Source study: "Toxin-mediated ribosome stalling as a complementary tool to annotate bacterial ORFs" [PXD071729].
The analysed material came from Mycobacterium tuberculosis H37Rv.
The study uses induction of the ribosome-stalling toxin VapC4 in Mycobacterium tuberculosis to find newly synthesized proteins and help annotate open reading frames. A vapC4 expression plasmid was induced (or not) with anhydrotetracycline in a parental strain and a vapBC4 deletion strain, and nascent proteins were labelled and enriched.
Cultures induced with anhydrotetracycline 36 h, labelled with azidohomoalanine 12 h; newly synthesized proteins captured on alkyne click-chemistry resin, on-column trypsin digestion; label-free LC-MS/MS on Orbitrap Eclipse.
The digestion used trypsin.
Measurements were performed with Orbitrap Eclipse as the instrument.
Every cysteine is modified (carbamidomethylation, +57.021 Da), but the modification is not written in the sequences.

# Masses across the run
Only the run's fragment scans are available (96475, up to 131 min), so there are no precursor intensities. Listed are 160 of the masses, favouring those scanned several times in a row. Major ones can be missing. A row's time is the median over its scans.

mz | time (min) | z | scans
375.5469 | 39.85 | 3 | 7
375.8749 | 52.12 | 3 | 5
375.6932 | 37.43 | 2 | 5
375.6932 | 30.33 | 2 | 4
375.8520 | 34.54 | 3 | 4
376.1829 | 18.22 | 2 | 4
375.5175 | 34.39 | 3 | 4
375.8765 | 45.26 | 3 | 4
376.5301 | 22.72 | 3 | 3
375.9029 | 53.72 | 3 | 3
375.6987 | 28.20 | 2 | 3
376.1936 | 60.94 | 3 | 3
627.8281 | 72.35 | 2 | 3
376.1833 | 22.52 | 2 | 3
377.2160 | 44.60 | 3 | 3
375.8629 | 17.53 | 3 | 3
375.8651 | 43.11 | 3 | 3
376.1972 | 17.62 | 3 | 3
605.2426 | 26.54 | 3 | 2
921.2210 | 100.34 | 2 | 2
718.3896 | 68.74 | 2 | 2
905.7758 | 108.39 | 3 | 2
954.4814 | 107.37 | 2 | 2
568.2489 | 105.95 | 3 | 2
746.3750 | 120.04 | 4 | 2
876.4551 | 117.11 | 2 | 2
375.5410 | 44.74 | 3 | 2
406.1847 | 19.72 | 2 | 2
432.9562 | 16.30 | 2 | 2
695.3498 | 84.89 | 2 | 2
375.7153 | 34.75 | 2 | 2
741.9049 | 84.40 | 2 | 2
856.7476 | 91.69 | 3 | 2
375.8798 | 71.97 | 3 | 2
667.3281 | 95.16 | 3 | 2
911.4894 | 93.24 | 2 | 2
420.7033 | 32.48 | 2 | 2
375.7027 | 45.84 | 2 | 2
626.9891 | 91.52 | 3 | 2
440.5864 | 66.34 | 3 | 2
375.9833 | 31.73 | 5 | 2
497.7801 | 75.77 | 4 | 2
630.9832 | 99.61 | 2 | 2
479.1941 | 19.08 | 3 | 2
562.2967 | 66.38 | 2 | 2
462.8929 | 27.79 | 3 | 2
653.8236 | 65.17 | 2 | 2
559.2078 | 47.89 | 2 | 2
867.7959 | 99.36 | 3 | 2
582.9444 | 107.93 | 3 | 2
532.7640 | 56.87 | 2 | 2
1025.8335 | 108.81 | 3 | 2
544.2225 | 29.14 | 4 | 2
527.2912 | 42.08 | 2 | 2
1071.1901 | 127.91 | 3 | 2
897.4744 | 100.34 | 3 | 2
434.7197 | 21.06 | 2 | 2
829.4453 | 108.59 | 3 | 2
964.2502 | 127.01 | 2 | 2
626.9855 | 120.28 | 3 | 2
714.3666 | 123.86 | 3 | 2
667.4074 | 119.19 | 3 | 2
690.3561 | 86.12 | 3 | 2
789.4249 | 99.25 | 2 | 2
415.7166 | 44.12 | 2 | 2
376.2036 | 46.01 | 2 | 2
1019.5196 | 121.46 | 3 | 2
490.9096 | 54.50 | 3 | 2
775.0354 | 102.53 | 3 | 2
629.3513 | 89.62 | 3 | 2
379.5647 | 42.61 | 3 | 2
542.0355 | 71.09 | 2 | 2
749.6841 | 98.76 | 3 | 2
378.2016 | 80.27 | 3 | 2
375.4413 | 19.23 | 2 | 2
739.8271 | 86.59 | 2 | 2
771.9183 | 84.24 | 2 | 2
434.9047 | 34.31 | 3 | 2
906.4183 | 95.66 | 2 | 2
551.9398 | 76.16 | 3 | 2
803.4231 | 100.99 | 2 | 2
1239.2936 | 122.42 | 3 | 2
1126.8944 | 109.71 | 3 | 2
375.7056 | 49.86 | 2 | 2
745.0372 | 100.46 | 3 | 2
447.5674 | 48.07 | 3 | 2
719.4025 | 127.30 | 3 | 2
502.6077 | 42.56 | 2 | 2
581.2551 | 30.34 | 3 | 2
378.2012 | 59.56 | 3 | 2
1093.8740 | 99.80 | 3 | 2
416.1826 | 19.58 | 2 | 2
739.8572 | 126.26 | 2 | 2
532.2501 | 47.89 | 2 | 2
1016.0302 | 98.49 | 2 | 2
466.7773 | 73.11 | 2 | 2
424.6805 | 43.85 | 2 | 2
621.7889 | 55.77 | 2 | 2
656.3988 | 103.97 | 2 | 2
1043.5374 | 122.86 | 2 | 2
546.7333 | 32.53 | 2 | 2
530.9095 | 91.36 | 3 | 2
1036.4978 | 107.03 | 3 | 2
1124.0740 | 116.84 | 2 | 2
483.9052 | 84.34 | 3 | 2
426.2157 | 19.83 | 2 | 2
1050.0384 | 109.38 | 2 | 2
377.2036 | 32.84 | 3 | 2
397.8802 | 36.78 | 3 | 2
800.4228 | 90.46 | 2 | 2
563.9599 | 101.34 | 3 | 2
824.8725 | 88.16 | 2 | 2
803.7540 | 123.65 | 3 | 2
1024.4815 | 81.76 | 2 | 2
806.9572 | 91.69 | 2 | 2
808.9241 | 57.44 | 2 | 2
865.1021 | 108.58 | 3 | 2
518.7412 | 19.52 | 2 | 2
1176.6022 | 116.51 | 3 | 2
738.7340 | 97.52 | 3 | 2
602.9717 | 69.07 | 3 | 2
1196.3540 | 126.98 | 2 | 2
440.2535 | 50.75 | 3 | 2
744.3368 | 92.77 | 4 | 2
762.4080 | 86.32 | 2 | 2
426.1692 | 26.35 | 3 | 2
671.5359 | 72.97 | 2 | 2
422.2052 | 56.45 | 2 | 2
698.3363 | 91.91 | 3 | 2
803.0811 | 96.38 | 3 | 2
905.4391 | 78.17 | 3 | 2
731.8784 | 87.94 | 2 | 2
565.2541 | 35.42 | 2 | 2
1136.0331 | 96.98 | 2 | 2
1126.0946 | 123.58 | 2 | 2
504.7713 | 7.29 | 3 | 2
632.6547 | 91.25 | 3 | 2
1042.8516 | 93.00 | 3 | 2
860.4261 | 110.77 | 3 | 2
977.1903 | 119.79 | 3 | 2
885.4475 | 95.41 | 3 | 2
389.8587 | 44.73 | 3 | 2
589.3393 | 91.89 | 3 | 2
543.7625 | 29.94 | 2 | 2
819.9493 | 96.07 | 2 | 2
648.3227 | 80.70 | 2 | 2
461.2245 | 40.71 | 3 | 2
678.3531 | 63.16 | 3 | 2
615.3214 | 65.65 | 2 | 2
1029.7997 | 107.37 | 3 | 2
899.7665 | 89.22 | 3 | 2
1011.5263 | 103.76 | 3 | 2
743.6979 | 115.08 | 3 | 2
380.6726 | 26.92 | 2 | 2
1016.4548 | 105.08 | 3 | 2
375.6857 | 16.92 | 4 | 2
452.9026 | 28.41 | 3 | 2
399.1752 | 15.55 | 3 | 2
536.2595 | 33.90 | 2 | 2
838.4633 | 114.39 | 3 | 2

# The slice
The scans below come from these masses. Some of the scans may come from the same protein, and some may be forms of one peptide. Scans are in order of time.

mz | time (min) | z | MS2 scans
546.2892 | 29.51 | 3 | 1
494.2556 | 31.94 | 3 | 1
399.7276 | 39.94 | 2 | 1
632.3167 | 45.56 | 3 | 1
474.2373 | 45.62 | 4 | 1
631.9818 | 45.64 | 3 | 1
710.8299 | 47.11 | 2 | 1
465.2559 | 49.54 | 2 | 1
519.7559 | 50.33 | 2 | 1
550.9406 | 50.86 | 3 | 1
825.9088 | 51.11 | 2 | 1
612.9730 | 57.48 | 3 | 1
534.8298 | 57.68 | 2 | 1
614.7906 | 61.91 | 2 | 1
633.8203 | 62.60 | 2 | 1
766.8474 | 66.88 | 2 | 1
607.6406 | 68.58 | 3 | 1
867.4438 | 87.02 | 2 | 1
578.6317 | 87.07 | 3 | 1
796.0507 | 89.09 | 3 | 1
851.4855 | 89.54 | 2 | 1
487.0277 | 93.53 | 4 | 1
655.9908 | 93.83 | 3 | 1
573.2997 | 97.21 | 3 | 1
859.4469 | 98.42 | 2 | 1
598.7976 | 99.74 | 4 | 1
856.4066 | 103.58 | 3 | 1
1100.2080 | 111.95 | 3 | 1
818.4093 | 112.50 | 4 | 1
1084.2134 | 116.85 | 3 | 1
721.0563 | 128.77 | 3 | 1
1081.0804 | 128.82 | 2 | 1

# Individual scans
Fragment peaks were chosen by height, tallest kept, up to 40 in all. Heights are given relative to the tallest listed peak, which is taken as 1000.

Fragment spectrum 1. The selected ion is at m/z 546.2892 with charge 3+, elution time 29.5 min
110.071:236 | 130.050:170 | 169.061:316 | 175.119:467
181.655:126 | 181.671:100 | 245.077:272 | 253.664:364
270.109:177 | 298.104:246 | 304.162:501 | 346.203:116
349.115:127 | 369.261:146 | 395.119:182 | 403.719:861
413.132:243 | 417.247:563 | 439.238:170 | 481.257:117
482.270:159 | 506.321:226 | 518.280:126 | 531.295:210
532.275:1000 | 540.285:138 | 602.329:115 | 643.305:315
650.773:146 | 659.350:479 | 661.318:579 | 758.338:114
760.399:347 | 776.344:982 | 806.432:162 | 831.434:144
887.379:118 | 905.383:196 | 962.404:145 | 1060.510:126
Annotation: 110.07 (imm(H)); 175.12 (y(1)); 253.66 (b(4)(2+)); 346.20 (b(7)(2+)); 369.26 (b(3)); 403.72 (b(8)(2+)); 439.24 (b(9)(2+)); 506.32 (b(4)); 518.28 (b(11)(2+)); 531.30 (y(4)); 540.29 (parent-H2O(3+)); 602.33 (y(5)); 659.35 (y(6)); 760.40 (y(7)); 806.43 (b(8)); 831.43 (y(8)); 1060.51 (y(11))
Best match: RIVHAGGDATGAEVQR (confident)
Protein: L-aspartate oxidase (nadB, P9WJJ9)
Further peaks fit a co-eluting peptide: EGEDEDLER, 2+, precursor 546.23. Ions: 304.16 (y(2)); 417.25 (y(3)); 532.28 (y(4)); 661.32 (y(5)); 776.34 (y(6)); 905.38 (y(7)); 962.40 (y(8))

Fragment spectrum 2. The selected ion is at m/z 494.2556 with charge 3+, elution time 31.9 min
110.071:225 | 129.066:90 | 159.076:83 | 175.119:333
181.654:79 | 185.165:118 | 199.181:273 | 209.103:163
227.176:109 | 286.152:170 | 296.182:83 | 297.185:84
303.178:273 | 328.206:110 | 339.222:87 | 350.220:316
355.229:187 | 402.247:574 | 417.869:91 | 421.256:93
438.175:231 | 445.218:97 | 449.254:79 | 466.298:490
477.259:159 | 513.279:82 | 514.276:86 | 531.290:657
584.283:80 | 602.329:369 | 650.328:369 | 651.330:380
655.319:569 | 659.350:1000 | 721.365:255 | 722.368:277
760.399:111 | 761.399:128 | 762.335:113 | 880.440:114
Relative to scan 1, this peptide measures about 156.10 Da lighter. Shared peaks include that scan's y(1), y(4), y(5), y(6) and y(7). Moved by the same mass: scan 1's b(4) to 350.22 (b(3) here), b(8) to 650.33 (b(7) here).
Annotation: 110.07 (imm(H)); 129.07 (AG internal); 159.08 (TG internal); 175.12 (y(1)); 185.17 (a(2)); 209.10 (HA internal); 286.15 (y(2)-NH3); 303.18 (y(2)); 350.22 (b(3)); 402.25 (y(3)); 421.26 (b(4)); 513.28 (y(4)-H2O); 531.29 (y(4)); 602.33 (y(5)); 650.33 (b(7)); 659.35 (y(6)); 721.37 (b(8)); 760.40 (y(7))
Best match: IVHAGGDATGAEVQR (confident)
Protein: L-aspartate oxidase (nadB, P9WJJ9)

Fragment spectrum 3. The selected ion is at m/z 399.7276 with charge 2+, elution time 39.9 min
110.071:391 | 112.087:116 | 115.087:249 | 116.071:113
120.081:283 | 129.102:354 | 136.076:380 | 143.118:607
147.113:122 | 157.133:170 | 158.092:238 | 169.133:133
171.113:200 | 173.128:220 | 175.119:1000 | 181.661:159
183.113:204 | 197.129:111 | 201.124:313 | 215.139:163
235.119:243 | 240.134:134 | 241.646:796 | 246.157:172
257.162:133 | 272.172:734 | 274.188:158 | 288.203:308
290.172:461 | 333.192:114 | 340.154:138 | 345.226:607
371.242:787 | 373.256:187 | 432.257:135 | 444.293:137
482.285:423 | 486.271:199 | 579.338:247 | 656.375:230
Annotation: 112.09 (imm(R-NH3)); 115.09 (a(2)); 158.09 (y(1)-NH3); 175.12 (y(1)); 257.16 (y(2)-NH3); 274.19 (y(2)); 371.24 (y(3)); 486.27 (y(4)); 656.38 (y(6))
Best match: AAGIDPVR (confident)
Protein: L-aspartate oxidase (nadB, P9WJJ9)

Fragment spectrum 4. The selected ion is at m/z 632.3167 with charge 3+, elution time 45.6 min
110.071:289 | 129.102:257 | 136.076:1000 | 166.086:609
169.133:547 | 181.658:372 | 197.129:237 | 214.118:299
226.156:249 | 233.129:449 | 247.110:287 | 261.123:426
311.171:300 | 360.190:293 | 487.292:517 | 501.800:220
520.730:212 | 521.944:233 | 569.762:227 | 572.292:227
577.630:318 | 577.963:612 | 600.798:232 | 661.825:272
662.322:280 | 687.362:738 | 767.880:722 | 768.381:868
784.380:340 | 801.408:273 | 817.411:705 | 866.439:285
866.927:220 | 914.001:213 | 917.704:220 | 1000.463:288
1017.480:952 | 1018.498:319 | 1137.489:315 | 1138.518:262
Annotation: 110.07 (imm(H)); 129.10 (y(1)-H2O); 136.08 (imm(Y)); 233.13 (a(2)); 261.12 (b(2)); 311.17 (PVN internal); 360.19 (b(3)); 487.29 (y(4)); 577.63 (y(15)(3+)); 577.96 (y(15)(3+) isotope); 767.88 (y(13)(2+)); 768.38 (y(13)(2+) isotope); 784.38 (y(6)); 817.41 (y(14)(2+)); 1000.46 (y(8)); 1137.49 (y(9))
Best match: YPVNVALHTDHCPKDK as its M+1 isotope (fairly confident)
Protein: Fructose-bisphosphate aldolase (fba, P9WQA3)

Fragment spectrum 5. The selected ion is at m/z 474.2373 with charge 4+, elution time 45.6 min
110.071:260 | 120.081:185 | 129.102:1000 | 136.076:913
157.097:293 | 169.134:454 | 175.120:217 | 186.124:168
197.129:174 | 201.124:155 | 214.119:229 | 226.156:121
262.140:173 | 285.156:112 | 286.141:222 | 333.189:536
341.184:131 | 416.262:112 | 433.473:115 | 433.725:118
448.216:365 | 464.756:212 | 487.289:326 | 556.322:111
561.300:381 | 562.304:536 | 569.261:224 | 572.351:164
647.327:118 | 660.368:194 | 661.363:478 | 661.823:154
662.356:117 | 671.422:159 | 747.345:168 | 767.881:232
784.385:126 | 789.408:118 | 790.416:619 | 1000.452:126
Annotation: 110.07 (imm(H)); 129.10 (y(1)-H2O); 136.08 (imm(Y)); 262.14 (y(2)); 285.16 (NVA internal); 341.18 (PKD internal); 433.47 (y(15)(4+)); 433.73 (y(15)(4+) isotope); 487.29 (y(4)); 569.26 (y(9)(2+)); 647.33 (y(5)); 767.88 (y(13)(2+)); 784.39 (y(6)); 1000.45 (y(8))
Best match: YPVNVALHTDHCPKDK (fairly confident)
Protein: Fructose-bisphosphate aldolase (fba, P9WQA3)
Further peaks fit a co-eluting peptide: GVEVIDTGR, 2+, precursor 473.25. Ions: 157.10 (b(2)); 175.12 (y(1)); 286.14 (b(3)); 333.19 (y(3)); 448.22 (y(4)); 561.30 (y(5)); 660.37 (y(6)); 789.41 (y(7))

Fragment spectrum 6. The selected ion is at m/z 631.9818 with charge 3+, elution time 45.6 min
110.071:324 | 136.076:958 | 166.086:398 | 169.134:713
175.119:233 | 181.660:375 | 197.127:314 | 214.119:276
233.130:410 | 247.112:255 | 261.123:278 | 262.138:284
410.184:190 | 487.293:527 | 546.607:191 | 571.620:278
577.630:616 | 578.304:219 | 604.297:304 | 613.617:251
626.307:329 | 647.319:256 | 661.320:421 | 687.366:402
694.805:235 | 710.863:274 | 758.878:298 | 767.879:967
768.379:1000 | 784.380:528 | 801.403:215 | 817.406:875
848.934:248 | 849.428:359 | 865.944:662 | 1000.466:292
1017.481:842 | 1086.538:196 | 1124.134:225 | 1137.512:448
The same neutral mass as scan 5, at another charge and at about the same time. Recurring here: scan 5's y(2), y(4), y(5), y(6), y(8) and y(13)(2+).
Annotation: 110.07 (imm(H)); 136.08 (imm(Y)); 169.13 (PV-CO internal); 197.13 (PV internal); 214.12 (VN internal); 233.13 (a(2)); 261.12 (b(2)); 262.14 (y(2)); 487.29 (y(4)); 577.63 (y(15)(3+)); 626.31 (parent-NH3(3+)); 647.32 (y(5)); 661.32 (y(11)(2+)); 710.86 (y(12)(2+)); 758.88 (y(13)-H2O(2+)); 767.88 (y(13)(2+)); 768.38 (y(13)(2+) isotope); 784.38 (y(6)); 817.41 (y(14)(2+)); 865.94 (y(15)(2+)); 1000.47 (y(8)); 1137.51 (y(9))
Best match: YPVNVALHTDHCPKDK (confident)
Protein: Fructose-bisphosphate aldolase (fba, P9WQA3)

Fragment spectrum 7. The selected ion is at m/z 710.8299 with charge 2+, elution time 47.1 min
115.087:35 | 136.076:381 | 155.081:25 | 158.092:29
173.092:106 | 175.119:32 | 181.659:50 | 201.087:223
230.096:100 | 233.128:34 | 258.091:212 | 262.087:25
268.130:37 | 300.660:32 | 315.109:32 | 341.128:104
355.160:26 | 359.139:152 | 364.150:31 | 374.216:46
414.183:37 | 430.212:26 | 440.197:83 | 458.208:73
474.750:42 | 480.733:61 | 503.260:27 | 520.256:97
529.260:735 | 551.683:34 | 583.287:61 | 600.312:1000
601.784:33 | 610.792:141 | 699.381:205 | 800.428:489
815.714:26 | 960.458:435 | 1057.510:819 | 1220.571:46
Annotation: 136.08 (imm(Y)); 158.09 (y(1)-NH3); 173.09 (a(2)); 175.12 (y(1)); 201.09 (b(2)); 230.10 (PC-CO internal); 258.09 (PC internal); 262.09 (CT internal); 341.13 (PCT-H2O internal); 355.16 (PEQ internal); 359.14 (PCT internal); 364.15 (b(3)); 374.22 (y(3)); 458.21 (PCTV internal); 480.73 (y(8)(2+)); 503.26 (y(4)); 520.26 (y(9)-H2O(2+)); 529.26 (y(9)(2+)); 583.29 (y(5)-NH3); 600.31 (y(5)); 601.78 (y(10)-H2O(2+)); 610.79 (y(10)(2+)); 699.38 (y(6)); 800.43 (y(7)); 960.46 (y(8)); 1057.51 (y(9)); 1220.57 (y(10))
Best match: AEYPCTVPEQAR (confident)
Protein: L-aspartate oxidase (nadB, P9WJJ9)

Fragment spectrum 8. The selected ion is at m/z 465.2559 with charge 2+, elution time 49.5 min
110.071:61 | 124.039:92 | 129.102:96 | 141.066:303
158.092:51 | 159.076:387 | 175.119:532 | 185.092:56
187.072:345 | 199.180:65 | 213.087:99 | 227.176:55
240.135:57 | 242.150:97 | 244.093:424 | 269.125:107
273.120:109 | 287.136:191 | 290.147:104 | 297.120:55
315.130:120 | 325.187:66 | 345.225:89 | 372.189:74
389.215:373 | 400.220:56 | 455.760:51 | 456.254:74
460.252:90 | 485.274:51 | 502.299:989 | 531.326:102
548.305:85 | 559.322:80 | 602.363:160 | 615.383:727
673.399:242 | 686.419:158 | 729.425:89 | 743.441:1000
Annotation: 158.09 (y(1)-NH3); 159.08 (a(2)); 175.12 (y(1)); 187.07 (b(2)); 199.18 (IL-CO internal); 227.18 (IL internal); 242.15 (GAI internal); 244.09 (b(3)); 273.12 (y(2)-NH3); 287.14 (a(4)); 290.15 (y(2)); 297.12 (b(4)-H2O); 315.13 (b(4)); 372.19 (y(3)-NH3); 389.22 (y(3)); 456.25 (parent-H2O(2+)); 485.27 (y(4)-NH3); 502.30 (y(4)); 615.38 (y(5)); 686.42 (y(6)); 743.44 (y(7))
Best match: GEGAILVDR (confident)
Protein: L-aspartate oxidase (nadB, P9WJJ9)
Further peaks fit a co-eluting peptide: GSIAASVVAR, 2+, precursor 465.77. Ions: 345.23 (y(3)); 400.22 (b(5)); 531.33 (y(5)); 602.36 (y(6)); 673.40 (y(7))

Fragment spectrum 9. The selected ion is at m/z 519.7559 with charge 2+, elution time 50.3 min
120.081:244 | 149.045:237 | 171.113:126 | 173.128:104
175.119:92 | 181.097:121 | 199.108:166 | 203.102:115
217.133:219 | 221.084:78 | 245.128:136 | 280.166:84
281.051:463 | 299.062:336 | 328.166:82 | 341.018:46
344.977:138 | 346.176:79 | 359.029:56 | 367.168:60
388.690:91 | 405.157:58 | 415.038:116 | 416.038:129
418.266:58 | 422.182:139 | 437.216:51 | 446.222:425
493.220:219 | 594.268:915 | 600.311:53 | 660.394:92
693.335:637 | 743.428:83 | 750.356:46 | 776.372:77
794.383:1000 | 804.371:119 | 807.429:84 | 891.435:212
Annotation: 120.08 (imm(F)); 171.11 (PT-CO internal); 175.12 (y(1)); 181.10 (PT-H2O internal); 199.11 (PT internal); 217.13 (a(2)); 245.13 (b(2)); 328.17 (b(3)-H2O); 346.18 (b(3)); 388.69 (y(7)-H2O(2+)); 405.16 (y(3)-NH3); 422.18 (y(3)); 437.22 (y(8)-H2O(2+)); 446.22 (y(8)(2+)); 493.22 (y(4)); 594.27 (y(5)); 693.34 (y(6)); 776.37 (y(7)-H2O); 794.38 (y(7)); 891.44 (y(8))
Best match: FPTVTASCR (confident)
Protein: L-aspartate oxidase (nadB, P9WJJ9)

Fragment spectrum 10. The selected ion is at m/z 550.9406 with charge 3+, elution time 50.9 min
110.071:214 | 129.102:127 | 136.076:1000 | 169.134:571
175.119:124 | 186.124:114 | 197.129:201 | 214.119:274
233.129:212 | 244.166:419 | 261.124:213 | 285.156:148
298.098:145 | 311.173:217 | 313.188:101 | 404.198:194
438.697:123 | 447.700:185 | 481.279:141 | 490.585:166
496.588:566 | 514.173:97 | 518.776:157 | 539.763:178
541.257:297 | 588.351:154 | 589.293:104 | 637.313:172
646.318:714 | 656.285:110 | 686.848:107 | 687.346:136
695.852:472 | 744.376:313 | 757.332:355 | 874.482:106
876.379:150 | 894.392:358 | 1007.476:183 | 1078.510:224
Against scan 5, the neutral mass is about 243.12 Da lighter. Moved by the same mass, divided by the ion's charge: that scan's y(4) to 244.17 (y(2) here), y(5) to 404.20 (y(3) here), y(6) to 541.26 (y(4) here), y(8) to 757.33 (y(6) here), y(9)(2+) to 447.70 (y(7)(2+) here).
Annotation: 110.07 (imm(H)); 129.10 (y(1)-H2O); 136.08 (imm(Y)); 169.13 (PV-CO internal); 186.12 (VN-CO internal); 197.13 (PV internal); 214.12 (VN internal); 233.13 (a(2)); 244.17 (y(2)); 261.12 (b(2)); 285.16 (NVA internal); 298.10 (HC internal); 311.17 (PVN internal); 313.19 (VNV internal); 404.20 (y(3)); 438.70 (y(7)-H2O(2+)); 447.70 (y(7)(2+)); 481.28 (PVNVA internal); 496.59 (y(13)(3+)); 514.17 (TDHC internal); 539.76 (y(9)(2+)); 541.26 (y(4)); 589.29 (y(10)(2+)); 637.31 (y(11)-H2O(2+)); 646.32 (y(11)(2+)); 656.29 (y(5)); 686.85 (y(12)-H2O(2+)); 687.35 (y(12)-H2O(2+) isotope); 695.85 (y(12)(2+)); 744.38 (y(13)(2+)); 757.33 (y(6)); 876.38 (y(7)-H2O); 894.39 (y(7)); 1007.48 (y(8)); 1078.51 (y(9))
Best match: YPVNVALHTDHCPK (confident)
Protein: Fructose-bisphosphate aldolase (fba, P9WQA3)

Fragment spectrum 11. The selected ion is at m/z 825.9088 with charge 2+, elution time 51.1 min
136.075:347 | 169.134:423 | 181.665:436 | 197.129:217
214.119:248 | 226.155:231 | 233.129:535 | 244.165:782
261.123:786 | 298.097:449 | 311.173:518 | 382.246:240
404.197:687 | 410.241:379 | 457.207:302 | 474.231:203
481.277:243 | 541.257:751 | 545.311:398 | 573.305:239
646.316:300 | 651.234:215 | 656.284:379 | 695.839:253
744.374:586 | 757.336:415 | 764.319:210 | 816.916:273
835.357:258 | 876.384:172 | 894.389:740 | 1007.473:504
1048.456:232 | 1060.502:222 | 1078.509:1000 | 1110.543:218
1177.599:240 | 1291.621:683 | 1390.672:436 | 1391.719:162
Same neutral mass as scan 10, at another charge and at about the same time. The peaks in common include that scan's y(5), y(6), y(7), y(8), y(9), y(11)(2+), y(12)(2+) and y(13)(2+).
Annotation: 136.08 (imm(Y)); 169.13 (PV-CO internal); 197.13 (PV internal); 214.12 (VN internal); 226.16 (y(2)-H2O); 233.13 (a(2)); 244.17 (y(2)); 261.12 (b(2)); 298.10 (HC internal); 311.17 (PVN internal); 404.20 (y(3)); 410.24 (PVNV internal); 457.21 (b(4)-NH3); 474.23 (b(4)); 481.28 (PVNVA internal); 541.26 (y(4)); 545.31 (a(5)); 573.31 (b(5)); 646.32 (y(11)(2+)); 656.28 (y(5)); 695.84 (y(12)(2+)); 744.37 (y(13)(2+)); 757.34 (y(6)); 876.38 (y(7)-H2O); 894.39 (y(7)); 1007.47 (y(8)); 1060.50 (y(9)-H2O); 1078.51 (y(9)); 1110.54 (b(10)); 1291.62 (y(11)); 1390.67 (y(12))
Best match: YPVNVALHTDHCPK (confident)
Protein: Fructose-bisphosphate aldolase (fba, P9WQA3)

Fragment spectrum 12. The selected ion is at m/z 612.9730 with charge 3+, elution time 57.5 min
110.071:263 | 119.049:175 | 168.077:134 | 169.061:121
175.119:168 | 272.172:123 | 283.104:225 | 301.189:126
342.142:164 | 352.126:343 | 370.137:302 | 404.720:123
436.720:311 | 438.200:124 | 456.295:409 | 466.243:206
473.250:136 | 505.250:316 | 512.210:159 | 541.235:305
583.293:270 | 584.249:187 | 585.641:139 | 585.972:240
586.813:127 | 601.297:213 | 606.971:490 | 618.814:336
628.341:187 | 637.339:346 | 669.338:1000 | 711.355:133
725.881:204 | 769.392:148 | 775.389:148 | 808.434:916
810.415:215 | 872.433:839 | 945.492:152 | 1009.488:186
Annotation: 110.07 (imm(H)); 168.08 (b(2)-H2O); 169.06 (b(2)-NH3); 175.12 (y(1)); 272.17 (y(2)); 283.10 (b(3)-NH3); 370.14 (b(4)-NH3); 404.72 (y(8)-CH4SO(2+)); 436.72 (y(8)(2+)); 456.30 (y(4)); 473.25 (y(9)-CH4SO(2+)); 505.25 (y(9)(2+)); 583.29 (y(11)(2+)); 586.81 (y(12)-CH4SO(2+)); 601.30 (b(6)); 606.97 (parent-H2O(3+)); 618.81 (y(12)(2+)); 628.34 (y(6)); 637.34 (y(13)-CH4SO(2+)); 669.34 (y(13)(2+)); 725.88 (y(14)(2+)); 769.39 (y(15)(2+)); 808.43 (y(8)-CH4SO); 810.42 (b(9)-H2O); 872.43 (y(8)); 945.49 (y(9)-CH4SO); 1009.49 (y(9))
Best match: QGNSITAGVHPM(+15.99)GDLAPR (confident)
Protein: L-aspartate oxidase (nadB, P9WJJ9)

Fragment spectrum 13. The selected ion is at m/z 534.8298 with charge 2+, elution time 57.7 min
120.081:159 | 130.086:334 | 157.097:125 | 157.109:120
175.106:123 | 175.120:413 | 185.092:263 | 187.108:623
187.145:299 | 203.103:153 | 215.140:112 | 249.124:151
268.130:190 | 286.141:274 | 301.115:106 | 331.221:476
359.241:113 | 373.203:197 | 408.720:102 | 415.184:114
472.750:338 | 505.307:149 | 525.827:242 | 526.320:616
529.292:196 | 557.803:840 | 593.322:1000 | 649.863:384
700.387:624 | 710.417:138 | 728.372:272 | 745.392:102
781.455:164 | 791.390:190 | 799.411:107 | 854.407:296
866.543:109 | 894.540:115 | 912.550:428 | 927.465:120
Annotation: 157.11 (y(1)-H2O); 175.12 (y(1)); 359.24 (y(3)); 525.83 (parent-H2O(2+)); 526.32 (parent-NH3(2+)); 710.42 (b(6)); 781.46 (b(7)); 866.54 (a(8)); 894.54 (b(8)); 912.55 (y(8))
Best match: RPLITEAIR (confident)
Protein: L-aspartate oxidase (nadB, P9WJJ9)

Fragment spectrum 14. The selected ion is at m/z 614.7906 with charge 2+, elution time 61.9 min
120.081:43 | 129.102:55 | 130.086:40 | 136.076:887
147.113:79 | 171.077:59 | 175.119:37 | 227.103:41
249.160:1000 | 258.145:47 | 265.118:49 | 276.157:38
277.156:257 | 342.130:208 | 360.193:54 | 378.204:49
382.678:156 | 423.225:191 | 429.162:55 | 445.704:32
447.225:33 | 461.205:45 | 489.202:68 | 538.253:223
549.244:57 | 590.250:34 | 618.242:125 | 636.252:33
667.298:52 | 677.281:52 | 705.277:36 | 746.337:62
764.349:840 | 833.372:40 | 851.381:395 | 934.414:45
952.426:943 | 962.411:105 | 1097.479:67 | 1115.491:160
Annotation: 120.08 (imm(F)); 129.10 (y(1)-H2O); 130.09 (y(1)-NH3); 136.08 (imm(Y)); 147.11 (y(1)); 227.10 (PE internal); 249.16 (a(2)); 258.15 (y(2)-H2O); 265.12 (YT internal); 276.16 (y(2)); 277.16 (b(2)); 342.13 (PED internal); 360.19 (b(3)-H2O); 378.20 (b(3)); 382.68 (y(6)(2+)); 423.23 (y(3)); 429.16 (SPED internal); 447.23 (b(4)-H2O); 489.20 (PEDF internal); 538.25 (y(4)); 549.24 (y(9)-H2O(2+)); 618.24 (PEDFE internal); 667.30 (y(5)); 746.34 (y(6)-H2O); 764.35 (y(6)); 833.37 (y(7)-H2O); 851.38 (y(7)); 934.41 (y(8)-H2O); 952.43 (y(8)); 1097.48 (y(9)-H2O); 1115.49 (y(9))
Best match: LYTSPEDFEK (confident)
Protein: Fructose-bisphosphate aldolase (fba, P9WQA3)

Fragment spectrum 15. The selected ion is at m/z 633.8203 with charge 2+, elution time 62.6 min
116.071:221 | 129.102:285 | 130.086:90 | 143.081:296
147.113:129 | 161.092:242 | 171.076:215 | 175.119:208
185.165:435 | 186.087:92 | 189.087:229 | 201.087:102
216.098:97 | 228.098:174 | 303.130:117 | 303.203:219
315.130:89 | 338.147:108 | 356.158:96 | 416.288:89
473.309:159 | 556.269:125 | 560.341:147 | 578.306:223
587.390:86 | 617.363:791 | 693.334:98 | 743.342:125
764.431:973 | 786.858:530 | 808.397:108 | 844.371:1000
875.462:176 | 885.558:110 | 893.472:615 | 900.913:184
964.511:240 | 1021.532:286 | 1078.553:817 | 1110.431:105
Annotation: 129.10 (y(1)-H2O); 130.09 (y(1)-NH3); 147.11 (y(1)); 161.09 (a(2)); 171.08 (b(2)-H2O); 186.09 (GGA internal); 189.09 (b(2)); 201.09 (AE internal); 216.10 (TGG internal); 228.10 (b(3)-H2O); 303.13 (b(4)); 303.20 (y(3)); 315.13 (GGAE internal); 356.16 (b(5)-H2O); 416.29 (y(4)); 473.31 (y(5)); 560.34 (y(6)); 617.36 (y(7)); 764.43 (y(8)); 875.46 (y(9)-H2O); 893.47 (y(9)); 964.51 (y(10)); 1021.53 (y(11)); 1078.55 (y(12))
Best match: STGGAEFGSGLGVK (confident)
Protein: Fructose-bisphosphate aldolase (fba, P9WQA3)

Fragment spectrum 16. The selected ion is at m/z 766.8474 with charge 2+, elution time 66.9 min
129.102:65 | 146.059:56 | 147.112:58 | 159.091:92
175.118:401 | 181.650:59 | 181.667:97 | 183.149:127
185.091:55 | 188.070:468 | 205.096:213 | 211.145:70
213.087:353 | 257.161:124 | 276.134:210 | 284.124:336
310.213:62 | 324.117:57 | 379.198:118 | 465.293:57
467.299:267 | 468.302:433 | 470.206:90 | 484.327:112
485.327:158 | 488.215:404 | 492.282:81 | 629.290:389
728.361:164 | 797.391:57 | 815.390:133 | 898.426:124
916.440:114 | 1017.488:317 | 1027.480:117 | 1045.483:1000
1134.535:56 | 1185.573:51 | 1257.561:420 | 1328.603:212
Annotation: 159.09 (imm(W)); 185.09 (PD-CO internal); 205.10 (y(1)); 213.09 (PD internal); 276.13 (y(2)); 284.12 (PDA internal); 470.21 (y(4)-H2O); 488.22 (y(4)); 629.29 (b(5)); 728.36 (b(6)); 815.39 (b(7)); 898.43 (b(8)-H2O); 916.44 (b(8)); 1017.49 (a(9)); 1027.48 (b(9)-H2O); 1045.48 (b(9)); 1257.56 (b(11)); 1328.60 (b(12))
Best match: LRDEDVSTEPDAW (confident)
Protein: Putative antitoxin Rv3098B/RVBD_3098B (Rv3098B, V5QPS4)

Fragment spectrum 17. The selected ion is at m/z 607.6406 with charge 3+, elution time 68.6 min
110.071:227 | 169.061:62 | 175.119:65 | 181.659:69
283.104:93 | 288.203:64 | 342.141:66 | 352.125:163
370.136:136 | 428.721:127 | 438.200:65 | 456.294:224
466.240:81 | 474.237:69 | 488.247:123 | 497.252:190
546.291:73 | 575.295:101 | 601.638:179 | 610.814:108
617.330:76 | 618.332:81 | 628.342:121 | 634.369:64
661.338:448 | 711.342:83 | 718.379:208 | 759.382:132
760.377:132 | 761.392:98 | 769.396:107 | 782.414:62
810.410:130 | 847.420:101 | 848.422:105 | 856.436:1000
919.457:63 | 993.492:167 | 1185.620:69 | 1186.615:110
Against scan 12, this peptide measures about 16.00 Da lighter. Shared peaks include that scan's y(1), y(4) and y(6). Moved by the same mass, divided by the ion's charge: scan 12's y(8) to 856.44, y(8)(2+) to 428.72, y(9) to 993.49, y(9)(2+) to 497.25, y(11)(2+) to 575.30.
Annotation: 110.07 (imm(H)); 169.06 (b(2)-NH3); 175.12 (y(1)); 283.10 (b(3)-NH3); 370.14 (b(4)-NH3); 428.72 (y(8)(2+)); 456.29 (y(4)); 474.24 (b(10)-H2O(2+)); 488.25 (y(9)-H2O(2+)); 497.25 (y(9)(2+)); 575.30 (y(11)(2+)); 601.64 (parent-H2O(3+)); 610.81 (y(12)(2+)); 628.34 (y(6)); 661.34 (y(13)(2+)); 711.34 (b(8)-H2O); 759.38 (y(7)); 761.39 (y(15)(2+)); 810.41 (b(9)-H2O); 856.44 (y(8)); 993.49 (y(9))
Best match: QGNSITAGVHPMGDLAPR (confident)
Protein: L-aspartate oxidase (nadB, P9WJJ9)
Further peaks fit a co-eluting peptide: VAVVHQPGLAETAEEIR, 3+, precursor 607.00. Ions: 288.20 (y(2)); 546.29 (y(4)); 617.33 (y(5)); 634.37 (b(6)); 847.42 (y(7))

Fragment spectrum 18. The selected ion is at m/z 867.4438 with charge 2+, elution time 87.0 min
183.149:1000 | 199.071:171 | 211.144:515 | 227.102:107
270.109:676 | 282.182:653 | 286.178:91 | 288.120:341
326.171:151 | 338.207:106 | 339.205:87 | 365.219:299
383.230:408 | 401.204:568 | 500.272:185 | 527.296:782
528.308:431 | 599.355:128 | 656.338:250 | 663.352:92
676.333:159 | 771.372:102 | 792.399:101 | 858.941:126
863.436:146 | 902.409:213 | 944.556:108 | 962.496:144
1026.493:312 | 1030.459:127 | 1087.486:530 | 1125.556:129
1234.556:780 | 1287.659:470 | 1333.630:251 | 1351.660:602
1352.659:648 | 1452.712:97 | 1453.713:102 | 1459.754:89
Annotation: 183.15 (a(2)); 211.14 (b(2)); 282.18 (b(3)); 286.18 (IAT internal); 326.17 (PEV internal); 365.22 (b(4)-H2O); 383.23 (b(4)); 599.36 (y(6)-CH4SO); 663.35 (y(6)); 676.33 (y(12)(2+)); 792.40 (y(7)); 863.44 (y(8)); 962.50 (y(9)-CH4SO); 1026.49 (y(9)); 1125.56 (y(10)); 1287.66 (y(12)-CH4SO); 1351.66 (y(12)); 1352.66 (y(12) isotope); 1452.71 (y(13)); 1453.71 (y(13) isotope); 1459.75 (y(14)-CH4SO)
Best match: PIATPEVYAEM(+15.99)LGQAK (confident)
Protein: Fructose-bisphosphate aldolase (fba, P9WQA3)
Further peaks fit a co-eluting peptide: DTALVFGQMDEPPGTR, 2+, precursor 867.41. Ions: 288.12 (b(3)); 401.20 (b(4)); 500.27 (b(5)); 527.30 (y(5)); 656.34 (y(6)); 902.41 (y(8)); 1030.46 (y(9)); 1087.49 (y(10)); 1234.56 (y(11)); 1333.63 (y(12))

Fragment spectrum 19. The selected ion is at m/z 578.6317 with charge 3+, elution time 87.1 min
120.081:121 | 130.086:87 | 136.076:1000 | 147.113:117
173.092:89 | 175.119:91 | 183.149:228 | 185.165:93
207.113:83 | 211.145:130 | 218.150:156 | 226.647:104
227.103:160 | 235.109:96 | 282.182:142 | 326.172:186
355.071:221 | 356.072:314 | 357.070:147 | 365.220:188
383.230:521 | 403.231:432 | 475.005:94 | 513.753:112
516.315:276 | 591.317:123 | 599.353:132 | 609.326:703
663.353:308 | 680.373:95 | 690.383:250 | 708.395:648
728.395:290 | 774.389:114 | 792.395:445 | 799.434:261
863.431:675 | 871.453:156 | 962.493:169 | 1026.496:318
Same neutral mass as scan 18, at another charge and at about the same time. Shared peaks include that scan's b(2), b(3), b(4), y(6), y(7), y(8) and y(9).
Annotation: 130.09 (y(1)-NH3); 136.08 (imm(Y)); 147.11 (y(1)); 173.09 (AT internal); 183.15 (a(2)); 207.11 (YA-CO internal); 211.15 (b(2)); 218.15 (y(2)); 227.10 (PE internal); 235.11 (YA internal); 282.18 (b(3)); 326.17 (PEV internal); 365.22 (b(4)-H2O); 383.23 (b(4)); 403.23 (y(4)); 513.75 (y(9)(2+)); 516.32 (y(5)); 591.32 (b(6)-H2O); 599.35 (y(6)-CH4SO); 609.33 (b(6)); 663.35 (y(6)); 690.38 (b(7)-H2O); 708.40 (b(7)); 728.40 (y(7)-CH4SO); 774.39 (y(7)-H2O); 792.40 (y(7)); 799.43 (y(8)-CH4SO); 863.43 (y(8)); 871.45 (b(8)); 962.49 (y(9)-CH4SO); 1026.50 (y(9))
Best match: PIATPEVYAEM(+15.99)LGQAK (confident)
Protein: Fructose-bisphosphate aldolase (fba, P9WQA3)

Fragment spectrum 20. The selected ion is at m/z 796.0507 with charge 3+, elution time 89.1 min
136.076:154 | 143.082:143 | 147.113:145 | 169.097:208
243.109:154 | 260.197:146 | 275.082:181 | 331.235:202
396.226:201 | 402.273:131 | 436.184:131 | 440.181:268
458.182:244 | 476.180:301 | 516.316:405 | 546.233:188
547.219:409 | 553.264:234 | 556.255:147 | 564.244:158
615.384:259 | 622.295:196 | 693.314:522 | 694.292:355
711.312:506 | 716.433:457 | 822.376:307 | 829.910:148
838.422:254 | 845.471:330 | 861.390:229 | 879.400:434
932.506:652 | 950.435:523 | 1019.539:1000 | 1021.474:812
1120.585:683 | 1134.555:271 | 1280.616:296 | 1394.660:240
Annotation: 136.08 (imm(Y)); 143.08 (AA internal); 147.11 (y(1)); 169.10 (PA internal); 243.11 (b(2)); 260.20 (y(2)); 275.08 (NC internal); 331.24 (y(3)); 396.23 (PAIN internal); 402.27 (y(4)); 436.18 (NSYA internal); 476.18 (b(4)-NH3); 516.32 (y(5)); 546.23 (b(5)-H2O); 547.22 (b(5)-NH3); 556.26 (PAINC internal); 564.24 (b(5)); 615.38 (y(6)); 694.29 (b(6)-NH3); 711.31 (b(6)); 716.43 (y(7)); 829.91 (y(16)-NH3(2+)); 838.42 (y(16)(2+)); 845.47 (y(8)); 861.39 (b(8)-H2O); 879.40 (b(8)); 932.51 (y(9)); 1019.54 (y(10)); 1120.59 (y(11)); 1280.62 (y(12)); 1394.66 (y(13))
Best match: QNSYAFPAINCTSSETVNAAIK (confident)
Protein: Fructose-bisphosphate aldolase (fba, P9WQA3)

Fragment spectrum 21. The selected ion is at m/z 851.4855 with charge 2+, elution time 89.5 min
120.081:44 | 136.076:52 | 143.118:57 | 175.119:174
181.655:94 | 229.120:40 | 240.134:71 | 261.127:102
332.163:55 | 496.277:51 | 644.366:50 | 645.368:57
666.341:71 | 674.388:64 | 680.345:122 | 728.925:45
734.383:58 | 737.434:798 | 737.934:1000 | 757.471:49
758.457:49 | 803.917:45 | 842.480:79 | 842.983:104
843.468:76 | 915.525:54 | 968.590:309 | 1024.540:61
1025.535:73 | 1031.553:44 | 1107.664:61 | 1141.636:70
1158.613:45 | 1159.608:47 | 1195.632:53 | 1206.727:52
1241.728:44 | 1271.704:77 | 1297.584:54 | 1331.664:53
Annotation: 136.08 (imm(Y)); 175.12 (y(1)); 229.12 (b(2)); 645.37 (y(6)); 728.93 (y(13)-NH3(2+)); 734.38 (b(6)); 737.43 (y(13)(2+)); 737.93 (y(13)(2+) isotope); 758.46 (y(7)); 842.48 (parent-H2O(2+)); 842.98 (parent-NH3(2+)); 968.59 (y(9)); 1107.66 (y(10)-NH3); 1206.73 (y(11)-NH3); 1241.73 (b(11))
Best match: LDSYVRPLLAISAQR (fairly confident)
Protein: Fructose-bisphosphate aldolase (fba, P9WQA3)

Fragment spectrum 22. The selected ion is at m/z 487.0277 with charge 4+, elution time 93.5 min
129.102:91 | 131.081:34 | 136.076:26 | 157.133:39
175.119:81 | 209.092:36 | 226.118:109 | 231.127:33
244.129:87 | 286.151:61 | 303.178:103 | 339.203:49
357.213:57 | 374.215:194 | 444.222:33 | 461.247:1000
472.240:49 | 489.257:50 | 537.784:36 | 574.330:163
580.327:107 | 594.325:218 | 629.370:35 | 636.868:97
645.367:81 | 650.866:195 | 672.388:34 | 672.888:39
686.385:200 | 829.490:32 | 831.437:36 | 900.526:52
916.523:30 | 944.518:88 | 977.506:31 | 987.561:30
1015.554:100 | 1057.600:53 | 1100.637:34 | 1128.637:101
Compared with scan 21, the neutral mass is about 243.13 Da heavier. Recurring here: that scan's y(1) and y(6). Shifted by that mass: scan 21's b(2) to 472.24 (b(4) here), b(6) to 977.51 (b(8) here).
Annotation: 136.08 (imm(Y)); 175.12 (y(1)); 226.12 (b(2)-H2O); 231.13 (y(4)(2+)); 244.13 (b(2)); 286.15 (y(2)-NH3); 303.18 (y(2)); 339.20 (b(3)-H2O); 357.21 (b(3)); 374.22 (y(3)); 444.22 (y(4)-NH3); 461.25 (y(4)); 472.24 (b(4)); 489.26 (b(8)(2+)); 537.78 (b(9)(2+)); 574.33 (y(5)); 594.33 (b(10)(2+)); 645.37 (y(6)); 650.87 (b(11)(2+)); 686.39 (b(12)(2+)); 977.51 (b(8))
Best match: DKLDSYVRPLLAISAQR (confident)
Protein: Fructose-bisphosphate aldolase (fba, P9WQA3)

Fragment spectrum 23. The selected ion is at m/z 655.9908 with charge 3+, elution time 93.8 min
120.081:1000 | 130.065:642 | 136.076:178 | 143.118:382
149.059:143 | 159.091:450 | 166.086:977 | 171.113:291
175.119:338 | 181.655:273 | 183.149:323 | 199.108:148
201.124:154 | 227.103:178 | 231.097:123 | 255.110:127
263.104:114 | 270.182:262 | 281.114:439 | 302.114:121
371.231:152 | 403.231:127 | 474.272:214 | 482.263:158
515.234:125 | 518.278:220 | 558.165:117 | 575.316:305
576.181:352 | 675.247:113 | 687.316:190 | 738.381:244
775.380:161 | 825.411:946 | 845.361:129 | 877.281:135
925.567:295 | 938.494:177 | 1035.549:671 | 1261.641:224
Annotation: 136.08 (imm(Y)); 159.09 (imm(W)); 175.12 (y(1)); 403.23 (y(3)); 474.27 (y(4)); 518.28 (y(9)(2+)); 575.32 (y(5)); 687.32 (b(7)-H2O); 738.38 (y(6)); 825.41 (y(7)); 938.49 (y(8)); 1035.55 (y(9)); 1261.64 (y(11))
Best match: ATSSATWPEPISYTALDR (confident)
Protein: L-aspartate oxidase (nadB, P9WJJ9)

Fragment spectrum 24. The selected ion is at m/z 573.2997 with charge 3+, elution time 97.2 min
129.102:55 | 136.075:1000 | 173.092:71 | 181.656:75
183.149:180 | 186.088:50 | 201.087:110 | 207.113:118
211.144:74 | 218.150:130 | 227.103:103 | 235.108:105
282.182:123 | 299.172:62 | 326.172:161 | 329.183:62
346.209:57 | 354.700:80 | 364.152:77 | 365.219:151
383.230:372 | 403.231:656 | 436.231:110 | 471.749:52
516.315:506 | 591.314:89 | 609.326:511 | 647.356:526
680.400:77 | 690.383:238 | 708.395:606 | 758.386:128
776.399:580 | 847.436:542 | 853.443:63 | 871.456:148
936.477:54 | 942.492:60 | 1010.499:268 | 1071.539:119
Relative to scan 18, the neutral mass is about 16.00 Da lighter. Shared peaks include scan 18's b(2), b(3) and b(4). Moved by the same mass: scan 18's y(6) to 647.36, y(7) to 776.40, y(8) to 847.44, y(9) to 1010.50.
Annotation: 129.10 (y(1)-H2O); 136.08 (imm(Y)); 173.09 (AT internal); 183.15 (a(2)); 186.09 (GQ internal); 201.09 (AE internal); 207.11 (YA-CO internal); 211.14 (b(2)); 218.15 (y(2)); 227.10 (PE internal); 235.11 (YA internal); 282.18 (b(3)); 299.17 (LGQ internal); 326.17 (PEV internal); 329.18 (y(3)-NH3); 346.21 (y(3)); 364.15 (YAE internal); 365.22 (b(4)-H2O); 383.23 (b(4)); 403.23 (y(4)); 516.32 (y(5)); 591.31 (b(6)-H2O); 609.33 (b(6)); 647.36 (y(6)); 680.40 (a(7)); 690.38 (b(7)-H2O); 708.40 (b(7)); 758.39 (y(7)-H2O); 776.40 (y(7)); 847.44 (y(8)); 853.44 (b(8)-H2O); 871.46 (b(8)); 942.49 (b(9)); 1010.50 (y(9)); 1071.54 (b(10))
Best match: PIATPEVYAEMLGQAK (confident)
Protein: Fructose-bisphosphate aldolase (fba, P9WQA3)

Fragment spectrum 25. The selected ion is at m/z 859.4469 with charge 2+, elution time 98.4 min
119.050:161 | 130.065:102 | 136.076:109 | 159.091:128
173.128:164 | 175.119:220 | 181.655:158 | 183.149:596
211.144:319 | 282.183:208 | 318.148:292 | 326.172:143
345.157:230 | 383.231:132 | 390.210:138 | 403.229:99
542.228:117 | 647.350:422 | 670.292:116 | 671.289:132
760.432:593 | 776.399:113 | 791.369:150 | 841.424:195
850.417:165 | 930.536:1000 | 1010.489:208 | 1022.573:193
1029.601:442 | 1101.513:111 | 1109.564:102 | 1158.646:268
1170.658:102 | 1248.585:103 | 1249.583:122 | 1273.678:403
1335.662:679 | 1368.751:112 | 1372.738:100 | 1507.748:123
The same neutral mass as scan 24, in a different charge state. Recurring here: scan 24's b(2), b(3), b(4), y(4), y(6), y(7) and y(9).
Annotation: 136.08 (imm(Y)); 183.15 (a(2)); 211.14 (b(2)); 282.18 (b(3)); 326.17 (PEV internal); 383.23 (b(4)); 403.23 (y(4)); 647.35 (y(6)); 776.40 (y(7)); 1010.49 (y(9)); 1109.56 (y(10)); 1335.66 (y(12)); 1507.75 (y(14))
Best match: PIATPEVYAEMLGQAK (confident)
Protein: Fructose-bisphosphate aldolase (fba, P9WQA3)
Further peaks fit a co-eluting peptide: WGTVDEVAVLSAVGGTR, 2+, precursor 858.95. Ions: 175.12 (y(1)); 345.16 (b(3)); 390.21 (y(4)); 760.43 (y(8)); 930.54 (y(10)); 1029.60 (y(11)); 1158.65 (y(12)); 1273.68 (y(13)); 1372.74 (y(14))

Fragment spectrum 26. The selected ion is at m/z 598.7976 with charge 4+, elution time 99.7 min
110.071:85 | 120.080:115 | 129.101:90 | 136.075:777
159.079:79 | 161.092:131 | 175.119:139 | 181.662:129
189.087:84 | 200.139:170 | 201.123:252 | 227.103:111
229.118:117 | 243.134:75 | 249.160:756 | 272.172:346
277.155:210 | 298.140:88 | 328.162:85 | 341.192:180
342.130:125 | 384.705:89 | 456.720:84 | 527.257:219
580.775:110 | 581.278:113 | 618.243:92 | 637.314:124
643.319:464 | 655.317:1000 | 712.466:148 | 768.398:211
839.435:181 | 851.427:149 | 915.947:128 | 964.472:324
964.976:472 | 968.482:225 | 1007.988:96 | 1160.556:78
Annotation: 110.07 (imm(H)); 120.08 (imm(F)); 129.10 (y(1)-H2O); 136.08 (imm(Y)); 161.09 (TS-CO internal); 189.09 (TS internal); 227.10 (PE internal); 243.13 (IE internal); 249.16 (a(2)); 277.16 (b(2)); 328.16 (y(7)(2+)); 341.19 (y(3)); 342.13 (PED internal); 384.71 (y(8)(2+)); 527.26 (y(5)); 618.24 (PEDFE internal); 643.32 (y(18)(3+)); 655.32 (y(7)); 768.40 (y(8)); 839.44 (y(9)); 851.43 (y(16)(2+)); 915.95 (y(17)(2+)); 964.47 (y(18)(2+)); 964.98 (y(18)(2+) isotope); 968.48 (y(10)); 1007.99 (y(19)(2+))
Best match: LYTSPEDFEKTIEALGAGEHGK (confident)
Protein: Fructose-bisphosphate aldolase (fba, P9WQA3)

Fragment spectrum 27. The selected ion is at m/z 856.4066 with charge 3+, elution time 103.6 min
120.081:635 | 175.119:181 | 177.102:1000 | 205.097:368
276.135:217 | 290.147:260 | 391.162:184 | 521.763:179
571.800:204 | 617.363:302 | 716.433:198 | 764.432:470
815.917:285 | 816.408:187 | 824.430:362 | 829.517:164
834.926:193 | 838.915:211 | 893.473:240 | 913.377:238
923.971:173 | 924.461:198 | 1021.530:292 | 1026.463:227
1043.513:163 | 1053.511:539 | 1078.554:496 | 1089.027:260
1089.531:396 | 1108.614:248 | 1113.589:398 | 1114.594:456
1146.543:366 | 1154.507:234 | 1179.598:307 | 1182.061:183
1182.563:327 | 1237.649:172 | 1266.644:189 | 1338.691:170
Annotation: none made
Best match: no reliable match

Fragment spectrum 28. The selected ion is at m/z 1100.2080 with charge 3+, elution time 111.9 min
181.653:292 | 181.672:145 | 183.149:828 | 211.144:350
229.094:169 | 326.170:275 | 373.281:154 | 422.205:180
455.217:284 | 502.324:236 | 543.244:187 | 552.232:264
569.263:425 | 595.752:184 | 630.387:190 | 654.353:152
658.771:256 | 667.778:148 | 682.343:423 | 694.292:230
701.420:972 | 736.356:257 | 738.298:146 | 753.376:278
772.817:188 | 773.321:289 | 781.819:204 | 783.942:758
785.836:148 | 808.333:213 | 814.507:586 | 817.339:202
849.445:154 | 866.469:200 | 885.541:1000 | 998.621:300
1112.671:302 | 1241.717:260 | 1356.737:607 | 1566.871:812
Annotation: 183.15 (PL-CO internal); 211.14 (PL internal); 229.09 (b(3)); 326.17 (PID internal); 373.28 (y(3)); 422.21 (b(5)-NH3); 455.22 (PIDE internal); 502.32 (y(4)); 543.24 (b(10)(2+)); 630.39 (y(5)); 682.34 (PIDENL internal); 701.42 (y(6)); 738.30 (b(13)(2+)); 772.82 (b(14)-H2O(2+)); 773.32 (b(14)-H2O(2+) isotope); 781.82 (b(14)(2+)); 783.94 (y(14)(2+)); 808.33 (b(15)-H2O(2+)); 814.51 (y(7)); 817.34 (b(15)(2+)); 885.54 (y(8)); 998.62 (y(9)); 1112.67 (y(10)); 1241.72 (y(11)); 1356.74 (y(12)); 1566.87 (y(14))
Best match: GGNPLFQSHM(+15.99)W(+31.99)DGSAVPIDENLAIAQELLK (fairly confident)
Protein: Fructose-bisphosphate aldolase (fba, P9WQA3)

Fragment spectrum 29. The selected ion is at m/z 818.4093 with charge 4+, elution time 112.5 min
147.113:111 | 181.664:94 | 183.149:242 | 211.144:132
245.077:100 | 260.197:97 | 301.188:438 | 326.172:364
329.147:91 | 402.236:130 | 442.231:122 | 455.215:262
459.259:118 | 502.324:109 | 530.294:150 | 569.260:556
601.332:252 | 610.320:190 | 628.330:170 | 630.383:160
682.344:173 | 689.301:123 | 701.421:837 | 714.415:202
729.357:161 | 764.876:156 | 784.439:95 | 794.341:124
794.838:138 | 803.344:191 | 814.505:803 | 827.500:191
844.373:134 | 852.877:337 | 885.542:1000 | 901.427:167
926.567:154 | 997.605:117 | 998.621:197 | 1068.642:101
Annotation: 147.11 (y(1)); 183.15 (PL-CO internal); 211.14 (PL internal); 245.08 (DE internal); 260.20 (y(2)); 326.17 (PID internal); 329.15 (AQE internal); 442.23 (IAQE internal); 455.22 (PIDE internal); 502.32 (y(4)); 569.26 (PIDEN internal); 630.38 (y(5)); 682.34 (PIDENL internal); 701.42 (y(6)); 794.34 (b(15)-H2O(2+)); 794.84 (b(15)-H2O(2+) isotope); 803.34 (b(15)(2+)); 814.51 (y(7)); 852.88 (b(16)(2+)); 885.54 (y(8)); 998.62 (y(9))
Best match: GGNPLFQSHM(+15.99)W(+3.99)DGSAVPIDENLAIAQELLK (doubtful)
Protein: Fructose-bisphosphate aldolase (fba, P9WQA3), if the peptide is right

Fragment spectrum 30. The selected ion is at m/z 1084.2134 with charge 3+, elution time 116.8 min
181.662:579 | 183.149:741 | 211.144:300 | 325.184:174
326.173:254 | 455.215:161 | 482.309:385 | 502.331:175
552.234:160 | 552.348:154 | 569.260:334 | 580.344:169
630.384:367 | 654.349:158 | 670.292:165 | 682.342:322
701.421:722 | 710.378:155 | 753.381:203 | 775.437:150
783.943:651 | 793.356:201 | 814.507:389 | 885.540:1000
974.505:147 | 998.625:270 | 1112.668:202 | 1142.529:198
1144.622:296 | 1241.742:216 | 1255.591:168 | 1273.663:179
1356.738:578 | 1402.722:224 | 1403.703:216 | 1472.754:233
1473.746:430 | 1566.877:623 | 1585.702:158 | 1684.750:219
Compared with scan 28, this peptide measures about 47.98 Da lighter. Recurring here: scan 28's y(6), y(7), y(8), y(9), y(10), y(12), y(14) and y(14)(2+). Moved by the same mass, divided by the ion's charge: scan 28's b(15)(2+) to 793.36.
Annotation: 183.15 (PL-CO internal); 211.14 (PL internal); 326.17 (PID internal); 455.22 (PIDE internal); 502.33 (y(4)); 569.26 (PIDEN internal); 630.38 (y(5)); 682.34 (PIDENL internal); 701.42 (y(6)); 775.44 (y(14)-NH3(2+)); 783.94 (y(14)(2+)); 793.36 (b(15)(2+)); 814.51 (y(7)); 885.54 (y(8)); 998.63 (y(9)); 1112.67 (y(10)); 1356.74 (y(12)); 1566.88 (y(14)); 1585.70 (b(15)); 1684.75 (b(16))
Best match: GGNPLFQSHMWDGSAVPIDENLAIAQELLK (fairly confident)
Protein: Fructose-bisphosphate aldolase (fba, P9WQA3)

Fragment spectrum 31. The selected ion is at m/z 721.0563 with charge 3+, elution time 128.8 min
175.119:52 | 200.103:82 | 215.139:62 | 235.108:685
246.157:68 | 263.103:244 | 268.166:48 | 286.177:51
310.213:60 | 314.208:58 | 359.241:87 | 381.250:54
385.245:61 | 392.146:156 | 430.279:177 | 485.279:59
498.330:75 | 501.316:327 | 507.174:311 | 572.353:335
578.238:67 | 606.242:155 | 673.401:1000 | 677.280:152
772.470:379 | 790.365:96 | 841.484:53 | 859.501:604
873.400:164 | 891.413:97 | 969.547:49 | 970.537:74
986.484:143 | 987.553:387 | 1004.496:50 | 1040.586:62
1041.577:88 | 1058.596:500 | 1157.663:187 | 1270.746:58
Annotation: 175.12 (y(1)); 200.10 (AQ internal); 215.14 (LT internal); 235.11 (a(2)); 246.16 (y(2)); 263.10 (b(2)); 268.17 (ALT-H2O internal); 286.18 (ALT internal); 314.21 (TLV internal); 359.24 (y(3)); 385.25 (VALT internal); 392.15 (b(3)); 430.28 (y(4)); 485.28 (y(10)-H2O(2+)); 501.32 (y(5)); 507.17 (b(4)); 572.35 (y(6)); 606.24 (b(5)); 673.40 (y(7)); 677.28 (b(6)); 772.47 (y(8)); 790.37 (b(7)); 841.48 (y(9)-H2O); 859.50 (y(9)); 873.40 (b(8)-H2O); 891.41 (b(8)); 969.55 (y(10)-H2O); 970.54 (y(10)-NH3); 986.48 (b(9)-H2O); 987.55 (y(10)); 1004.50 (b(9)); 1040.59 (y(11)-H2O); 1041.58 (y(11)-NH3); 1058.60 (y(11)); 1157.66 (y(12)); 1270.75 (y(13))
Best match: DFEDVALTLVAQSVTAAALAR (confident)
Protein: L-aspartate oxidase (nadB, P9WJJ9)

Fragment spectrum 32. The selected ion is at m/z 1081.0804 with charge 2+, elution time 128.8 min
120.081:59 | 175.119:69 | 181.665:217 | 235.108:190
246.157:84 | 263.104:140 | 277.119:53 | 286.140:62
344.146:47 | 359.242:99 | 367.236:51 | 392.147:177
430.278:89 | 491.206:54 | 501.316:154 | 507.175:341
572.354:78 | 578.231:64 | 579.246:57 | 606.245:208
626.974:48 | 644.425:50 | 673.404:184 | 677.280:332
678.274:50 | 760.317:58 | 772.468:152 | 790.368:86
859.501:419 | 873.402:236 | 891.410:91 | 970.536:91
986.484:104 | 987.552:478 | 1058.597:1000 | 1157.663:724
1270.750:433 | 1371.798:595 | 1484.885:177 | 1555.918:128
Same neutral mass as scan 31, in a different charge state and at about the same time. The peaks in common include that scan's y(6), y(7), y(8), y(9), y(10), y(11), y(12) and y(13).
Annotation: 120.08 (imm(F)); 175.12 (y(1)); 235.11 (a(2)); 246.16 (y(2)); 263.10 (b(2)); 277.12 (FE internal); 286.14 (DVA internal); 344.15 (EDV internal); 359.24 (y(3)); 392.15 (b(3)); 430.28 (y(4)); 501.32 (y(5)); 507.18 (b(4)); 572.35 (y(6)); 606.25 (b(5)); 673.40 (y(7)); 677.28 (b(6)); 772.47 (y(8)); 790.37 (b(7)); 859.50 (y(9)); 873.40 (b(8)-H2O); 891.41 (b(8)); 970.54 (y(10)-NH3); 986.48 (b(9)-H2O); 987.55 (y(10)); 1058.60 (y(11)); 1157.66 (y(12)); 1270.75 (y(13)); 1371.80 (y(14)); 1484.89 (y(15)); 1555.92 (y(16))
Best match: DFEDVALTLVAQSVTAAALAR (confident)
Protein: L-aspartate oxidase (nadB, P9WJJ9)

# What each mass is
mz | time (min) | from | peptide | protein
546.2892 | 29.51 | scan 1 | RIVHAGGDATGAEVQR | nadB
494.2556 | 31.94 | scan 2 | IVHAGGDATGAEVQR | nadB
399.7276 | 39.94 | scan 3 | AAGIDPVR | nadB
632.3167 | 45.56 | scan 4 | YPVNVALHTDHCPKDK as its M+1 isotope | fba
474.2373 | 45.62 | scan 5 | YPVNVALHTDHCPKDK | fba
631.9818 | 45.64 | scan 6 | YPVNVALHTDHCPKDK | fba
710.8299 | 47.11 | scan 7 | AEYPCTVPEQAR | nadB
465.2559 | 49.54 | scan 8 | GEGAILVDR | nadB
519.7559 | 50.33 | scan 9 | FPTVTASCR | nadB
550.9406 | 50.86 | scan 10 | YPVNVALHTDHCPK | fba
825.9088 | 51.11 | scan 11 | YPVNVALHTDHCPK | fba
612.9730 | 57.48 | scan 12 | QGNSITAGVHPM(+15.99)GDLAPR | nadB
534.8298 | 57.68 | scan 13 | RPLITEAIR | nadB
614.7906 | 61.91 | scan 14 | LYTSPEDFEK | fba
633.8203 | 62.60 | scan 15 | STGGAEFGSGLGVK | fba
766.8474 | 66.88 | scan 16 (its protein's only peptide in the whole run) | LRDEDVSTEPDAW | Rv3098B (rests on one peptide)
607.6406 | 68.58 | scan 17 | QGNSITAGVHPMGDLAPR | nadB
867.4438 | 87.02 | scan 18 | PIATPEVYAEM(+15.99)LGQAK | fba
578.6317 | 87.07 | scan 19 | PIATPEVYAEM(+15.99)LGQAK | fba
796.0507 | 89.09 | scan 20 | QNSYAFPAINCTSSETVNAAIK | fba
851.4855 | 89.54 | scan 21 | LDSYVRPLLAISAQR | fba
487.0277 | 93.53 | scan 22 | DKLDSYVRPLLAISAQR | fba
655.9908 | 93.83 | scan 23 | ATSSATWPEPISYTALDR | nadB
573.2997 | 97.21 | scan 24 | PIATPEVYAEMLGQAK | fba
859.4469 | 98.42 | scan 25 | PIATPEVYAEMLGQAK | fba
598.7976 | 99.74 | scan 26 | LYTSPEDFEKTIEALGAGEHGK | fba
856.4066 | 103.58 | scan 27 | unlabelled | -
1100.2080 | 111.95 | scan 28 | GGNPLFQSHM(+15.99)W(+31.99)DGSAVPIDENLAIAQELLK | fba
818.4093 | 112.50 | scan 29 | GGNPLFQSHM(+15.99)W(+3.99)DGSAVPIDENLAIAQELLK (only a guess) | fba, if the peptide is right
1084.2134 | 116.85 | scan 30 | GGNPLFQSHMWDGSAVPIDENLAIAQELLK | fba
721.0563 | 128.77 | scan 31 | DFEDVALTLVAQSVTAAALAR | nadB
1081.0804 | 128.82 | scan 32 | DFEDVALTLVAQSVTAAALAR | nadB

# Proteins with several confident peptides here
- Scans 1, 2, 3, 7, 8, 9, 12, 13, 17, 23, 31 and 32: 10 peptides of L-aspartate oxidase (nadB, P9WJJ9). These scans cover residues 128-143, 246-281, 314-330, 407-424, 464-484 and 494-505 of its 527 residues.
- Scans 4, 5, 6, 10, 11, 14, 15, 18, 19, 20, 21, 22, 24, 25, 26, 28 and 30: 10 peptides of Fructose-bisphosphate aldolase (fba, P9WQA3). These scans cover residues 2-39, 53-66, 86-116, 120-149 and 180-201 of its 344 residues. Scan 29 may belong here too.